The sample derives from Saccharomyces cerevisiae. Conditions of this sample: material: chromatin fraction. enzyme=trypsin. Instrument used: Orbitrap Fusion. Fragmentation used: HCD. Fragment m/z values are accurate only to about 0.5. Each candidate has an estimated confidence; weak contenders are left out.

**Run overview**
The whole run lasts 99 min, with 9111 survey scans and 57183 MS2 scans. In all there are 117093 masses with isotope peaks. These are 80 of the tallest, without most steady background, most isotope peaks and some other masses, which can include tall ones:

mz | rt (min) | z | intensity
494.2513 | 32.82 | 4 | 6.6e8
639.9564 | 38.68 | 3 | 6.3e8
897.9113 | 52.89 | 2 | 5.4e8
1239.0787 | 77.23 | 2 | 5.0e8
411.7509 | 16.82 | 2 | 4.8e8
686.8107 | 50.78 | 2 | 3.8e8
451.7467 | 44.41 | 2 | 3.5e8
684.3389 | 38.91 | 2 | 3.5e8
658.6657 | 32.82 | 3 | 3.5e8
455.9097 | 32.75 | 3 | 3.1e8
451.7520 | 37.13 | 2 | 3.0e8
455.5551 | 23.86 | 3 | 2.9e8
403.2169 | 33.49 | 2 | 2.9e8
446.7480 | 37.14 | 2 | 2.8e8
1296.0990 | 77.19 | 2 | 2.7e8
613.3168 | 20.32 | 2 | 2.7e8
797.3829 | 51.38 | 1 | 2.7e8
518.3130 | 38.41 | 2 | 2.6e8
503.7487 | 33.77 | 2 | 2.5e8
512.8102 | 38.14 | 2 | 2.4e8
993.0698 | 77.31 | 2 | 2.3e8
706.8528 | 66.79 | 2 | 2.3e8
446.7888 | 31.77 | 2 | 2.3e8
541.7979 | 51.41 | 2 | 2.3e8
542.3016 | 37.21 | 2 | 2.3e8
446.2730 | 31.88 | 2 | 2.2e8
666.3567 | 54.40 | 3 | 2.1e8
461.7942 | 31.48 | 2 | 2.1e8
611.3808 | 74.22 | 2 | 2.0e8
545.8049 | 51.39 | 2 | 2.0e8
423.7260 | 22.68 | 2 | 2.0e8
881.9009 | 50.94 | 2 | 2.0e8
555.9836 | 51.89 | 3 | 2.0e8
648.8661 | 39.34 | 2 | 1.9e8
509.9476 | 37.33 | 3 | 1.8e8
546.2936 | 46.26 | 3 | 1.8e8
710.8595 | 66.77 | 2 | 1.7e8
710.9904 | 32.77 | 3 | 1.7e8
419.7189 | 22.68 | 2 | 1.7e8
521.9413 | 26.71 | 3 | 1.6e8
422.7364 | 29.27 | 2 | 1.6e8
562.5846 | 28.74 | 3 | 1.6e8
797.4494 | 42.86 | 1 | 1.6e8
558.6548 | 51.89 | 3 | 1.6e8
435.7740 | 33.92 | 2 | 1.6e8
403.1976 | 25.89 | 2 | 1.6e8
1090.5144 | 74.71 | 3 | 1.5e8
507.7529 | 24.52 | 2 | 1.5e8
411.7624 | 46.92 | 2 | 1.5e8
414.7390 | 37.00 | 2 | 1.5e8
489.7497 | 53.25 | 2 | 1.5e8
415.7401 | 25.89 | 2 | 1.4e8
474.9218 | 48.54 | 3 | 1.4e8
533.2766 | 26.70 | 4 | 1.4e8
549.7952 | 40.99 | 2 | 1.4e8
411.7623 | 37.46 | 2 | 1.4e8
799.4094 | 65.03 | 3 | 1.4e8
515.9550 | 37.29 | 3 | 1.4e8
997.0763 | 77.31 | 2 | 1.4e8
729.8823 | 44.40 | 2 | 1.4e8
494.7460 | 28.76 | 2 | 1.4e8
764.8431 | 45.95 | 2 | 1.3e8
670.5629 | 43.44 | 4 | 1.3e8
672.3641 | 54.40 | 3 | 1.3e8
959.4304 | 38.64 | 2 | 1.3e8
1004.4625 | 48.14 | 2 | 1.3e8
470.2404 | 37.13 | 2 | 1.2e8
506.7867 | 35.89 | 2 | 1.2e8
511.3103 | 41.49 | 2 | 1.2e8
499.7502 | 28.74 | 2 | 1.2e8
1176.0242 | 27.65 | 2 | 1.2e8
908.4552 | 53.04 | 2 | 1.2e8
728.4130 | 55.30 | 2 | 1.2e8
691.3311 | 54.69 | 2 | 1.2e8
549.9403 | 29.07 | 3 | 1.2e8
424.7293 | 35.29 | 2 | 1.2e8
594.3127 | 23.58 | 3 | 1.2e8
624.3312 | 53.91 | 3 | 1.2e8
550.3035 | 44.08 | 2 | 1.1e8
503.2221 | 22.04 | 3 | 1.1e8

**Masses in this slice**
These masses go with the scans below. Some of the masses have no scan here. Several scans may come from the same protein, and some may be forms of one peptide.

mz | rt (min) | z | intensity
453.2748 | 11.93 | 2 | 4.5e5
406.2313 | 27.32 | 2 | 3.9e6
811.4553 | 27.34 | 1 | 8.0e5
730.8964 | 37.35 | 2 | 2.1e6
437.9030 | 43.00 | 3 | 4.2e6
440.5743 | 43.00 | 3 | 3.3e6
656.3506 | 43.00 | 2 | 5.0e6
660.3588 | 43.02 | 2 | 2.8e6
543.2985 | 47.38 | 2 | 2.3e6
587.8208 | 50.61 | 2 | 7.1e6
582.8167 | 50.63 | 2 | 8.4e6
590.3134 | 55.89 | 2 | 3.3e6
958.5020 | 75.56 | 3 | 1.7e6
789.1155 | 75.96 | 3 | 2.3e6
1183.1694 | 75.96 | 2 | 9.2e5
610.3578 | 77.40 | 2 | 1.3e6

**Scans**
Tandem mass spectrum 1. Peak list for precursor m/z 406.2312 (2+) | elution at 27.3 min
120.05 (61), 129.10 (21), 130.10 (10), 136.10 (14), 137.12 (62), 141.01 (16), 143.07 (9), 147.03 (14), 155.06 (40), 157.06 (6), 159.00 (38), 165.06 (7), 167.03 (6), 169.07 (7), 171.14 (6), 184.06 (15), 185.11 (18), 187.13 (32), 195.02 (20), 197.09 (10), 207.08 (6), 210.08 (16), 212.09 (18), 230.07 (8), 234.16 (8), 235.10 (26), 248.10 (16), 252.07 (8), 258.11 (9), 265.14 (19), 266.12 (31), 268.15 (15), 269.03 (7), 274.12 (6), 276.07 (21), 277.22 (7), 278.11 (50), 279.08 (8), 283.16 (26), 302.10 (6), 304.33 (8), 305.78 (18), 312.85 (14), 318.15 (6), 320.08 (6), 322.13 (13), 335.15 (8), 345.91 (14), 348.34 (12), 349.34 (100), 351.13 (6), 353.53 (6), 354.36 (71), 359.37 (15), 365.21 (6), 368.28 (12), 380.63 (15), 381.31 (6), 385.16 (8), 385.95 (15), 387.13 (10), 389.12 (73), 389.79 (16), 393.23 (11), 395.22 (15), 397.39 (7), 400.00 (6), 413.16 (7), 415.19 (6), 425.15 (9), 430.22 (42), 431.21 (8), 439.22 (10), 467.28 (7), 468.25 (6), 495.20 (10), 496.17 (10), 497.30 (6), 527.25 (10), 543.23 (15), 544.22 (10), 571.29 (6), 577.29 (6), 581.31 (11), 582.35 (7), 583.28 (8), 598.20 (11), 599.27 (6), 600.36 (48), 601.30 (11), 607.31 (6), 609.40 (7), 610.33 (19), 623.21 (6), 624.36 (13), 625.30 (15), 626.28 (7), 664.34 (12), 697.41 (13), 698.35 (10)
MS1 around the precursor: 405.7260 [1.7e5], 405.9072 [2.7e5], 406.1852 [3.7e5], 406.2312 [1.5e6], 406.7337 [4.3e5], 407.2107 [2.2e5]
Explained peaks: 155.06 = y1, 283.16 = y2, 430.22 = y3, 543.23 = y4, 600.36 = y5, 697.41 = y6, 349.34 = y6^2+, 212.09 = b2, 137.12 = y1-H2O, 265.14 = y2-H2O, 266.12 = y2-NH3, 413.16 = y3-NH3, 583.28 = y5-NH3, 195.02 = b2-NH3, 252.07 = b3-NH3, 365.21 = b4-NH3, 184.06 = a2, 120.05 = Imm-F, 431.21 = y3 isotope, 601.30 = y5 isotope
Likeliest peptide: NPGLFQK[+8.0142]
ID confidence: 99%
Protein: Adenine phosphoribosyltransferase 1 (APT1, P49435)

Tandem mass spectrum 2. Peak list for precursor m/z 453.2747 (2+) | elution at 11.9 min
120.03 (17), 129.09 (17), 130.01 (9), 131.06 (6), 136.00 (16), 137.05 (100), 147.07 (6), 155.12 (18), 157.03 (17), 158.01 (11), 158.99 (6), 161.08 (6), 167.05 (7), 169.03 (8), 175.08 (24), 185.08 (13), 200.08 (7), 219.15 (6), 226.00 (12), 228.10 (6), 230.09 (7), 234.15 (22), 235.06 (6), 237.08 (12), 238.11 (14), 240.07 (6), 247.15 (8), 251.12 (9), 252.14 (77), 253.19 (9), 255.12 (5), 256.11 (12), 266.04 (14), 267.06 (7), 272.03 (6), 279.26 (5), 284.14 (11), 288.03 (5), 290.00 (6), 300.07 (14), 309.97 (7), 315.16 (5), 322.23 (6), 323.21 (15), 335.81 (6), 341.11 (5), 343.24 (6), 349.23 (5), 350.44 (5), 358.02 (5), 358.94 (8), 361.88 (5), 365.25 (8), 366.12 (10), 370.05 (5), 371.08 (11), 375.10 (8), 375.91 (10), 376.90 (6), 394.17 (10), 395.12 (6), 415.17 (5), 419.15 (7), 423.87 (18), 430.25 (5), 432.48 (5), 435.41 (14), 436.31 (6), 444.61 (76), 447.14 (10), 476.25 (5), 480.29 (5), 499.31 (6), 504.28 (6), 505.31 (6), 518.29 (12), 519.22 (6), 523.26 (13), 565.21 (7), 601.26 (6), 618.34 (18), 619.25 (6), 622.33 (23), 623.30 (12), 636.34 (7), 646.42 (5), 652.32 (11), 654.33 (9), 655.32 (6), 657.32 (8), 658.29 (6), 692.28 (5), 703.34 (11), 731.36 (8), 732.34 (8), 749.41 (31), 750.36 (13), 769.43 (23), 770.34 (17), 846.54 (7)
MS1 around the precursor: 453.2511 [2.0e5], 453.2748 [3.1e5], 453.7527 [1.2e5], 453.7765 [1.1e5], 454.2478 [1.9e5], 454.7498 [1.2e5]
Explained peaks: 155.12 = y1, 252.14 = y2, 323.21 = y3, 394.17 = y4, 523.26 = y5, 622.33 = y6, 769.43 = y7, 284.14 = b2, 654.33 = b6, 137.05 = y1-H2O, 234.15 = y2-H2O, 505.31 = y5-H2O, 365.25 = b3-H2O, 366.12 = b3-NH3, 565.21 = b5-H2O, 636.34 = b6-H2O, 256.11 = a2, 444.61 = p-H2O^2+, 120.03 = Imm-F, 623.30 = y6 isotope
Likeliest peptide: K[+8.0142]FVEAAPK[+8.0142]
ID confidence: 99%
Protein: Large ribosomal subunit protein bL12m (MNP1, P53163)

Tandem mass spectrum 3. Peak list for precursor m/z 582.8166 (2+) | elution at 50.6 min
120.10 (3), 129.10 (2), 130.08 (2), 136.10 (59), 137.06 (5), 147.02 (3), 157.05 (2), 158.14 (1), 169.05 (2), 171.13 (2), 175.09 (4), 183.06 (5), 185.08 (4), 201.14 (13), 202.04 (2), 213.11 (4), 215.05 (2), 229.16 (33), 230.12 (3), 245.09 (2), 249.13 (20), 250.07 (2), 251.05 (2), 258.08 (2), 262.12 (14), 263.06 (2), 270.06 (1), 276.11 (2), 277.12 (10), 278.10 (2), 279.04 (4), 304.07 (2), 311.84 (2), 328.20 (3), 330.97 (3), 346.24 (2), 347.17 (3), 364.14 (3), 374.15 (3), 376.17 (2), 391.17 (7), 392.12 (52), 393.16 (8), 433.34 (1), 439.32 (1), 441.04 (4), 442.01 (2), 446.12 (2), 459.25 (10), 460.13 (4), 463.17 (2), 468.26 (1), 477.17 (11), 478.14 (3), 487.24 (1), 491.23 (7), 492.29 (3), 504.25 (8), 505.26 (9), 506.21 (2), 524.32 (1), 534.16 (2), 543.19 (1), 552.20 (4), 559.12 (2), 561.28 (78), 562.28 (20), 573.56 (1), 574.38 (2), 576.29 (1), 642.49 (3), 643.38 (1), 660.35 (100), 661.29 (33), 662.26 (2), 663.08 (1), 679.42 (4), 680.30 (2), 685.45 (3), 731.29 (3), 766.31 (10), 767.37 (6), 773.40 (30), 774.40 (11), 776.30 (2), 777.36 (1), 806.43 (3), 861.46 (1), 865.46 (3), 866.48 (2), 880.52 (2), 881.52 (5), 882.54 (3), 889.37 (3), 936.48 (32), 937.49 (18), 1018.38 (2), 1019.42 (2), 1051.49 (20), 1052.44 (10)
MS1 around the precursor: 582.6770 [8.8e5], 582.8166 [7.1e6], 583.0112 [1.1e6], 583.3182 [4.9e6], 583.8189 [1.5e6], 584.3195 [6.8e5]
Explained peaks: 175.09 = y1, 262.12 = y2, 391.17 = y3, 504.25 = y4, 561.28 = y5, 660.35 = y6, 773.40 = y7, 936.48 = y8, 1051.49 = y9, 229.16 = b2, 392.12 = b3, 505.26 = b4, 157.05 = y1-H2O, 201.14 = a2, 364.14 = a3, 477.17 = a4, 136.10 = Imm-Y, 393.16 = b3 isotope, 506.21 = b4 isotope, 562.28 = y5 isotope, 937.49 = y8 isotope, 1052.44 = y9 isotope
Likeliest peptide: IDYIVGLESR
ID confidence: 99%
Protein: Adenine phosphoribosyltransferase 1 (APT1, P49435)

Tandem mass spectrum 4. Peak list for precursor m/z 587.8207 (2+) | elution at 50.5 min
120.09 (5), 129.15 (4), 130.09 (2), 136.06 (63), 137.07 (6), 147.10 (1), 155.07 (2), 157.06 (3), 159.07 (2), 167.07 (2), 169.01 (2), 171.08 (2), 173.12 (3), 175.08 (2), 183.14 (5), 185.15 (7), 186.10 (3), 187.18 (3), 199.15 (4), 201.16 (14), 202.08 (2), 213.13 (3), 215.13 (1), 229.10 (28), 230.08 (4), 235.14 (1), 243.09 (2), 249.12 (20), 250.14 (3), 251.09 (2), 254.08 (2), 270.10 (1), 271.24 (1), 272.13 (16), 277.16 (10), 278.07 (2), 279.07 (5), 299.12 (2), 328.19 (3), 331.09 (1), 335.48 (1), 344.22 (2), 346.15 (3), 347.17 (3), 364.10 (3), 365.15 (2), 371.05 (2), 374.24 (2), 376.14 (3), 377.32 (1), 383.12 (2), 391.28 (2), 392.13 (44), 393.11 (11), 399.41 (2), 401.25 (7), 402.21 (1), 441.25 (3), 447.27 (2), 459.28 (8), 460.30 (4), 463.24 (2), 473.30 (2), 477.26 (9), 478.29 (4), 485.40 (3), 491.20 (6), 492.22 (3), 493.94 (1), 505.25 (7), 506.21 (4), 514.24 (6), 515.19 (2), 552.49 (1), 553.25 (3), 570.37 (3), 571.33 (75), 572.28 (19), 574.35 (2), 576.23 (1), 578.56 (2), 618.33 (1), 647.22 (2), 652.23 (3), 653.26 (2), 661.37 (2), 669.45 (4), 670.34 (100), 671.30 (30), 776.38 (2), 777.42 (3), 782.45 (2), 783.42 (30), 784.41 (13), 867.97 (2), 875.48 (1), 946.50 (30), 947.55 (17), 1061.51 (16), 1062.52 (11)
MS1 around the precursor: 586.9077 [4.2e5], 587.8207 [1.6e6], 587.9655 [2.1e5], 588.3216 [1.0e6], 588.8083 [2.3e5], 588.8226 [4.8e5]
Compared with scan 3, this peptide measures about 10.01 Da heavier. The peaks in common include that scan's b2, b3 and b4. Shifted by that mass: that scan's y1 to 185.15, y2 to 272.13, y3 to 401.25, y4 to 514.24, y5 to 571.33.
Explained peaks: 185.15 = y1, 272.13 = y2, 401.25 = y3, 514.24 = y4, 571.33 = y5, 670.34 = y6, 783.42 = y7, 946.50 = y8, 1061.51 = y9, 229.10 = b2, 392.13 = b3, 505.25 = b4, 167.07 = y1-H2O, 254.08 = y2-H2O, 383.12 = y3-H2O, 553.25 = y5-H2O, 277.16 = y5-H2O^2+, 374.24 = b3-H2O, 201.16 = a2, 364.10 = a3, 477.26 = a4, 136.06 = Imm-Y, 393.11 = b3 isotope, 402.21 = y3 isotope, 515.19 = y4 isotope, 572.28 = y5 isotope, 671.30 = y6 isotope, 784.41 = y7 isotope, 947.55 = y8 isotope, 1062.52 = y9 isotope
Likeliest peptide: IDYIVGLESR[+10.0083]
ID confidence: 99%
Protein: Adenine phosphoribosyltransferase 1 (APT1, P49435)

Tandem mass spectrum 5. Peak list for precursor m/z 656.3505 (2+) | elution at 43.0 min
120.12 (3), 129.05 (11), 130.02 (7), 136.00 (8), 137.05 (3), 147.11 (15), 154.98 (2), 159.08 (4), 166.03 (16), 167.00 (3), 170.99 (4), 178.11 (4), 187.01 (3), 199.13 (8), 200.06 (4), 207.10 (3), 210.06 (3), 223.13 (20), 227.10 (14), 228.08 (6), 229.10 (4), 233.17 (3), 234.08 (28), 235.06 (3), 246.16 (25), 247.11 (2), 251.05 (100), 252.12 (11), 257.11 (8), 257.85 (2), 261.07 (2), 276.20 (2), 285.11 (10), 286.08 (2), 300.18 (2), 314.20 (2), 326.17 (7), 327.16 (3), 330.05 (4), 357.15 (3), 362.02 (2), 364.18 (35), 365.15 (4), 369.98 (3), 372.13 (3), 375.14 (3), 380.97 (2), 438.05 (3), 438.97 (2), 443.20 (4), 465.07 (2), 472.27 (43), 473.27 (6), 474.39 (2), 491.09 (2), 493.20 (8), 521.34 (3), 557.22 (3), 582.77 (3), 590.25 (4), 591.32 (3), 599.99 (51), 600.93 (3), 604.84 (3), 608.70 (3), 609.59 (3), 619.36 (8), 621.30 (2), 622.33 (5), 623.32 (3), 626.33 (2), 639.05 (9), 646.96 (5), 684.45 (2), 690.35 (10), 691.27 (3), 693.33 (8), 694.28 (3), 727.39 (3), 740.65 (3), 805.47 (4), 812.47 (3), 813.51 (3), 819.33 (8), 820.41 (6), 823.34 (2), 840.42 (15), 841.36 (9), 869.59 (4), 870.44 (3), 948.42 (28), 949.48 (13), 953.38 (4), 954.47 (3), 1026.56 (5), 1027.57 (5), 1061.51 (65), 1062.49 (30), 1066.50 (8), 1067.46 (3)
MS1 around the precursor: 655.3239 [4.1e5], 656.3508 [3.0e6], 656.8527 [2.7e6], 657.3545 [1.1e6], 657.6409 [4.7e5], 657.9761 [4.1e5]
Explained peaks: 147.11 = y1, 246.16 = y2, 375.14 = y3, 472.27 = y4, 619.36 = y5, 690.35 = y6, 819.33 = y7, 948.42 = y8, 1061.51 = y9, 599.99 = y10^2+, 251.05 = b2, 364.18 = b3, 493.20 = b4, 622.33 = b5, 693.33 = b6, 840.42 = b7, 1066.50 = b9, 129.05 = y1-H2O, 357.15 = y3-H2O, 233.17 = b2-H2O, 234.08 = b2-NH3, 223.13 = a2, 120.12 = Imm-F, 365.15 = b3 isotope, 473.27 = y4 isotope, 623.32 = b5 isotope, 691.27 = y6 isotope, 694.28 = b6 isotope, 841.36 = b7 isotope, 949.48 = y8 isotope, 1062.49 = y9 isotope, 1067.46 = b9 isotope
Likeliest peptide: LHLEEAFPEVK
ID confidence: 99%
Protein: Adenine phosphoribosyltransferase 1 (APT1, P49435)

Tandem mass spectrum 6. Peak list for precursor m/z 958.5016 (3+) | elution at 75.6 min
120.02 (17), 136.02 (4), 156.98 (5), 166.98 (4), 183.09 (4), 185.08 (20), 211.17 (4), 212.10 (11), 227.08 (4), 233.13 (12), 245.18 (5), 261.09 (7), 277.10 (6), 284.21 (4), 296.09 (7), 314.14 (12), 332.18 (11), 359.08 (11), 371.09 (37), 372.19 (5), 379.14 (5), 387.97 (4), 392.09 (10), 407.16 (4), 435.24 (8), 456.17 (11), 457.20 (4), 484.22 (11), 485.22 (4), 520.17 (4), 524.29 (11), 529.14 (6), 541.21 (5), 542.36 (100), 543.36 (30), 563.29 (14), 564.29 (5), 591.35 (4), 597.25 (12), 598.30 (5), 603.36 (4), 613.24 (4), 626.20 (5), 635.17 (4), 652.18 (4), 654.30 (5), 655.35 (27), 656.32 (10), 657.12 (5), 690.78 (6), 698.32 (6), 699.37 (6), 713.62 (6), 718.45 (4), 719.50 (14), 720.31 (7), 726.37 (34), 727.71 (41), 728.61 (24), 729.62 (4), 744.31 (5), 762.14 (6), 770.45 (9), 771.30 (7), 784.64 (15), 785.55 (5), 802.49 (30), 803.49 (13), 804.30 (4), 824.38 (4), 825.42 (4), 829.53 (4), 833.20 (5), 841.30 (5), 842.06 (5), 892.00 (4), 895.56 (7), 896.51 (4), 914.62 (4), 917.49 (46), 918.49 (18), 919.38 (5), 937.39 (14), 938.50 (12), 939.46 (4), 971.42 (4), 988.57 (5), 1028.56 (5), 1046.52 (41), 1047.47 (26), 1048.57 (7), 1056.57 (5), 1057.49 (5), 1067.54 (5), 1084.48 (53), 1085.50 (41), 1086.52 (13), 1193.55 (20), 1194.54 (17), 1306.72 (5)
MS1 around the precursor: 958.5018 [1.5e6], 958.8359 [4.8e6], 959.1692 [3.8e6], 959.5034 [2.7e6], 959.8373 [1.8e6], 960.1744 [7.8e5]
Explained peaks: 332.18 = y2, 542.36 = y4, 655.35 = y5, 802.49 = y6, 917.49 = y7, 1046.52 = y8, 1193.55 = y9, 597.25 = y9^2+, 1306.72 = y10, 895.56 = y15^2+, 435.24 = b4, 563.29 = b5, 726.37 = b6, 937.39 = b8, 1084.48 = b9, 699.37 = b12^2+, 727.71 = b13^2+, 784.64 = b14^2+, 914.62 = b16^2+, 314.14 = y2-H2O, 524.29 = y4-H2O, 1067.54 = b9-NH3, 1056.57 = a9, 185.08 = y1 or b2, 120.02 = Imm-F, 136.02 = Imm-Y, 543.36 = y4 isotope, 564.29 = b5 isotope, 656.32 = y5 isotope, 918.49 = y7 isotope, 1047.47 = y8 isotope, 1085.50 = b9 isotope, 1194.54 = y9 isotope
Likeliest peptide: LALHQYPNFPSEGILFEDFLPIFR[+10.0083]
ID confidence: 99%
Protein: Adenine phosphoribosyltransferase 1 (APT1, P49435)

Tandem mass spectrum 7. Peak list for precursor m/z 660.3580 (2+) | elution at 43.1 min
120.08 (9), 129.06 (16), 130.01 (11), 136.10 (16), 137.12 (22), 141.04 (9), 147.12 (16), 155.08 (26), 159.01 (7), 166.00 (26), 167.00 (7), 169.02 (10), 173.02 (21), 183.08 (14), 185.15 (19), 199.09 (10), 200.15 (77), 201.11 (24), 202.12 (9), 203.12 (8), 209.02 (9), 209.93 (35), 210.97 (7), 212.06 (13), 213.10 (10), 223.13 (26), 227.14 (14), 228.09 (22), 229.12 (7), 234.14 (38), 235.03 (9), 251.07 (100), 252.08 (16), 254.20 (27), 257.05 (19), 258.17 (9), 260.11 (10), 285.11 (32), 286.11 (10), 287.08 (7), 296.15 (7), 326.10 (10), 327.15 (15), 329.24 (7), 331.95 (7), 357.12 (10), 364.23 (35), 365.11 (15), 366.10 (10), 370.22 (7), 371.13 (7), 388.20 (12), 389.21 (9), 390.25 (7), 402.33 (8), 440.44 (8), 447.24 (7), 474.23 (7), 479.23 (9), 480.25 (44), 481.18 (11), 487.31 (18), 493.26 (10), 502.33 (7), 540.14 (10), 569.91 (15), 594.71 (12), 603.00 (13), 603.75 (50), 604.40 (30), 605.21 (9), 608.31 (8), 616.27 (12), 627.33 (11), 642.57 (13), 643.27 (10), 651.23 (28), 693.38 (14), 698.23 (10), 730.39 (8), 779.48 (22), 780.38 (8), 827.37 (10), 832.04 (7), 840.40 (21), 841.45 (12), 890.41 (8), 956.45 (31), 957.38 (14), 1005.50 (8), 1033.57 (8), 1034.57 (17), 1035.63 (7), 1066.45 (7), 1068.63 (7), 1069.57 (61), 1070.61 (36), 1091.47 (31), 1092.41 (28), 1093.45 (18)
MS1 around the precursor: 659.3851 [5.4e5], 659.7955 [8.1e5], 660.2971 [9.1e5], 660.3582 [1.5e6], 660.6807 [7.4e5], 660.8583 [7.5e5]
Relative to scan 5, the neutral mass is about 8.01 Da heavier. The peaks in common include that scan's b2, b3, b4, b6, b7 and b9. Shifted by that mass: scan 5's y1 to 155.08, y2 to 254.20, y4 to 480.25, y5 to 627.33, y6 to 698.23.
Explained peaks: 155.08 = y1, 254.20 = y2, 480.25 = y4, 627.33 = y5, 698.23 = y6, 827.37 = y7, 956.45 = y8, 1069.57 = y9, 603.75 = y10^2+, 251.07 = b2, 364.23 = b3, 493.26 = b4, 693.38 = b6, 840.40 = b7, 1066.45 = b9, 137.12 = y1-H2O, 223.13 = a2, 120.08 = Imm-F, 481.18 = y4 isotope, 841.45 = b7 isotope, 957.38 = y8 isotope, 1070.61 = y9 isotope
Likeliest peptide: LHLEEAFPEVK[+8.0142]
ID confidence: 99%
Protein: Adenine phosphoribosyltransferase 1 (APT1, P49435)

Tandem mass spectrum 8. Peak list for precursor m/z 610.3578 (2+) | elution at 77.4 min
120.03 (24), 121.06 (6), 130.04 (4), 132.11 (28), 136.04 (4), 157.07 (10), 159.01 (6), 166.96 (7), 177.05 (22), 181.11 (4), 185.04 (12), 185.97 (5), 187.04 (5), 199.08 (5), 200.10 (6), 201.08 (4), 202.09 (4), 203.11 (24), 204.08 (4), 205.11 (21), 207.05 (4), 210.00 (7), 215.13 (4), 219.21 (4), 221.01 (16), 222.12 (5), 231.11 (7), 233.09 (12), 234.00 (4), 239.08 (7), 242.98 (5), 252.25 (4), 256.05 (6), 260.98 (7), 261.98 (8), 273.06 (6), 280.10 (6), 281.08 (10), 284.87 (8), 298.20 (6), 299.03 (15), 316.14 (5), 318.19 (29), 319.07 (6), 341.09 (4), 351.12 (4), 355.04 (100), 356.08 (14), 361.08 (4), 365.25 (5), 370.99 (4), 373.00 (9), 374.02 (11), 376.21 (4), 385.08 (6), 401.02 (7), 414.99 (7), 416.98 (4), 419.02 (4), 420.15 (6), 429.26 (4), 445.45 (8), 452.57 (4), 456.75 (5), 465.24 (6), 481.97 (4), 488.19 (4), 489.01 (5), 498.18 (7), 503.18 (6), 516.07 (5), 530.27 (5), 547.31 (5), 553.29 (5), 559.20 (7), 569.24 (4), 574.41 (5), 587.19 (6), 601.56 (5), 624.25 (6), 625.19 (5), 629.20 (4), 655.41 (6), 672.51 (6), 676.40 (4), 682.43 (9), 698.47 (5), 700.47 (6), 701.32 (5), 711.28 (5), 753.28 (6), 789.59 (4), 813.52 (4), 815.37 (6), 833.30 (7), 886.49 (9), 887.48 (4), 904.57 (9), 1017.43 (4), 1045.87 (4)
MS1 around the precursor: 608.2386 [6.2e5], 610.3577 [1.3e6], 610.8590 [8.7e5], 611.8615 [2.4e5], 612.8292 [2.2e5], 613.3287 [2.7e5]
Explained peaks: 132.11 = y1, 203.11 = y2, 316.14 = y3, 698.47 = y7, 205.11 = b2, 318.19 = b3, 465.24 = b4, 904.57 = b9, 185.04 = y2-H2O, 298.20 = y3-H2O, 886.49 = b9-H2O, 177.05 = a2, 120.03 = Imm-F, 887.48 = b9-H2O isotope
Likeliest peptide: GFLFGPTLALAL
ID confidence: 99%
Protein: Adenine phosphoribosyltransferase 1 (APT1, P49435)

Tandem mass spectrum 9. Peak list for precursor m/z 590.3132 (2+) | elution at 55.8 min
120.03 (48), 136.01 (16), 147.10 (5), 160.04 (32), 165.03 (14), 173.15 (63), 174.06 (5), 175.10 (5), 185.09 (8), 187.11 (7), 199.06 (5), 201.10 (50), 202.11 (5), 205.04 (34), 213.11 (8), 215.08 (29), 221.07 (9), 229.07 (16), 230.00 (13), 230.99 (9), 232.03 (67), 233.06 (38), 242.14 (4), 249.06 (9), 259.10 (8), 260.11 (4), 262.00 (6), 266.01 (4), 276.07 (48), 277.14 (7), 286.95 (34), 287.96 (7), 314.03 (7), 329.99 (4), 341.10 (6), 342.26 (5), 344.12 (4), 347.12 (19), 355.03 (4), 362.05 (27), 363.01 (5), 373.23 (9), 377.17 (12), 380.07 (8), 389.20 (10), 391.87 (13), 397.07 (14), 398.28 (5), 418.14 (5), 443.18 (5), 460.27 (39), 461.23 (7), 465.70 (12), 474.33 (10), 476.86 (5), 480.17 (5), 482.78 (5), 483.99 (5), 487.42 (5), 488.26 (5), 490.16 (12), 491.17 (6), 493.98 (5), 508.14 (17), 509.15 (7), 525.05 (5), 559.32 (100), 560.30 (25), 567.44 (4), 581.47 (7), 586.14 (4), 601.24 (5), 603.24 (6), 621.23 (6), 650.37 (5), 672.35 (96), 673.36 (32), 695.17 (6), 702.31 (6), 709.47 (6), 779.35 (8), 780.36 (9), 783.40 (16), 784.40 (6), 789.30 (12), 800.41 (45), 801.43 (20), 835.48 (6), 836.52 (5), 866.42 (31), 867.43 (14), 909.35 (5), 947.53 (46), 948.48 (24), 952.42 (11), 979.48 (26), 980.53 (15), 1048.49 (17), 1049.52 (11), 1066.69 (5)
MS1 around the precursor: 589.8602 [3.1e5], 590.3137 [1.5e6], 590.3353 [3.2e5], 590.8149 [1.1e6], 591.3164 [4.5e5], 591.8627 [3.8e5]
Explained peaks: 175.10 = y1, 232.03 = y2, 866.42 = y7, 979.48 = y8, 490.16 = y8^2+, 201.10 = b2, 443.18 = b4, 603.24 = b5, 702.31 = b6, 801.43 = b7, 948.48 = b8, 215.08 = y2-NH3, 460.27 = y4-H2O, 783.40 = b7-H2O, 173.15 = a2, 120.03 = Imm-F, 784.40 = b7-H2O isotope, 867.43 = y7 isotope, 980.53 = y8 isotope
Likeliest peptide: SLLEC[+57.0215]VVFGR
ID confidence: 99%
Protein: Fumarate reductase 1 (FRD1, P32614)

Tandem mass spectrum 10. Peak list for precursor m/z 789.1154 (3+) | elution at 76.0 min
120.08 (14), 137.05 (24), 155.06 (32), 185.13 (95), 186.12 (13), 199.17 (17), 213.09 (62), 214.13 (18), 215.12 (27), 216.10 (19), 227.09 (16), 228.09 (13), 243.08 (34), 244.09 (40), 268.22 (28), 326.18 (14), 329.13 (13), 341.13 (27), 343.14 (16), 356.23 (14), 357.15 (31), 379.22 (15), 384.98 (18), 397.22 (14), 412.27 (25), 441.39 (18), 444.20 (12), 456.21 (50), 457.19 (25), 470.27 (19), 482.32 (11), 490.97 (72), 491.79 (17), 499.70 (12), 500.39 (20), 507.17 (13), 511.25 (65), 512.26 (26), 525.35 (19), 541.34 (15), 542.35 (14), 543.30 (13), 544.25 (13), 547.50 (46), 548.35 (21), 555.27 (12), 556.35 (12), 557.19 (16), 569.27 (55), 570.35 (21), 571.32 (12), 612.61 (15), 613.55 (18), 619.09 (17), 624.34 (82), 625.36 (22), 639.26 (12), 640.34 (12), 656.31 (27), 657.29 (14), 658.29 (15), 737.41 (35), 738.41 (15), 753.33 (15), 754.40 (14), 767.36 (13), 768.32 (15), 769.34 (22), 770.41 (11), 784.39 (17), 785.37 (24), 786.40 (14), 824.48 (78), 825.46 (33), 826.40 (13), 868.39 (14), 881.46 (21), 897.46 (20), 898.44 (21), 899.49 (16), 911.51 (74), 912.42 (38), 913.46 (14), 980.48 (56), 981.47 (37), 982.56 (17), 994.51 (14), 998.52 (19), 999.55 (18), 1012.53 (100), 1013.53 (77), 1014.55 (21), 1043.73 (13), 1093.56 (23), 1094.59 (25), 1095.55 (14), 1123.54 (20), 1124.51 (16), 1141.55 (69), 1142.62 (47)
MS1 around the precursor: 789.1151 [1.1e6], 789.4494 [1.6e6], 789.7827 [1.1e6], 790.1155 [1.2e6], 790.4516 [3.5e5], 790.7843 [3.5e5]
Explained peaks: 155.06 = y1, 268.22 = y2, 397.22 = y3, 511.25 = y4, 624.34 = y5, 737.41 = y6, 824.48 = y7, 911.51 = y8, 1012.53 = y9, 1141.55 = y10, 213.09 = b2, 341.13 = b3, 456.21 = b4, 569.27 = b5, 656.31 = b6, 784.39 = b7, 897.46 = b8, 998.52 = b9, 137.05 = y1-H2O, 379.22 = y3-H2O, 994.51 = y9-H2O, 639.26 = b6-NH3, 767.36 = b7-NH3, 980.48 = b9-H2O, 1093.56 = b10-H2O, 547.50 = b10-H2O^2+, 185.13 = a2, 541.34 = a5, 512.26 = y4 isotope, 570.35 = b5 isotope, 625.36 = y5 isotope, 657.29 = b6 isotope, 738.41 = y6 isotope, 825.46 = y7 isotope, 912.42 = y8 isotope, 981.47 = b9-H2O isotope, 1013.53 = y9 isotope, 1142.62 = y10 isotope
Likeliest peptide: IVQDISQLTLLETSSLINELK[+8.0142]
ID confidence: 99%
Protein: Large ribosomal subunit protein bL12m (MNP1, P53163)

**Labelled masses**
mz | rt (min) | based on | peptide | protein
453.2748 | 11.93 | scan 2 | K[+8.0142]FVEAAPK[+8.0142] | MNP1
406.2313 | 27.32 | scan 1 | NPGLFQK[+8.0142] | APT1
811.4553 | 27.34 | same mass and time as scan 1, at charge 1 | NPGLFQK[+8.0142] | APT1
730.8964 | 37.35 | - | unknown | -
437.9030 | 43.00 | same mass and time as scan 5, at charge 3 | LHLEEAFPEVK | APT1
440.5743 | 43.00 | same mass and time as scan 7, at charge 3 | LHLEEAFPEVK[+8.0142] | APT1
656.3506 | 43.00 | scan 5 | LHLEEAFPEVK | APT1
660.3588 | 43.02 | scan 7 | LHLEEAFPEVK[+8.0142] | APT1
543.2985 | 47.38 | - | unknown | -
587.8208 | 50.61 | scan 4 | IDYIVGLESR[+10.0083] | APT1
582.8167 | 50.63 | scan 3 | IDYIVGLESR | APT1
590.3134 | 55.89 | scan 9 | SLLEC[+57.0215]VVFGR | FRD1
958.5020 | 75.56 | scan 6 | LALHQYPNFPSEGILFEDFLPIFR[+10.0083] | APT1
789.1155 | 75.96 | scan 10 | IVQDISQLTLLETSSLINELK[+8.0142] | MNP1
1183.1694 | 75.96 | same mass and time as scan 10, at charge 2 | IVQDISQLTLLETSSLINELK[+8.0142] | MNP1
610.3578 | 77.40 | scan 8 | GFLFGPTLALAL | APT1

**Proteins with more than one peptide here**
- Scans 1, 3, 4, 5, 6, 7 and 8: 5 peptides of Adenine phosphoribosyltransferase 1 (APT1, P49435). These scans cover residues 12-42 and 49-81 of its 187 residues.
- Scans 2 and 10: 2 peptides of Large ribosomal subunit protein bL12m (MNP1, P53163). These scans cover residues 57-77 and 159-166 of its 194 residues.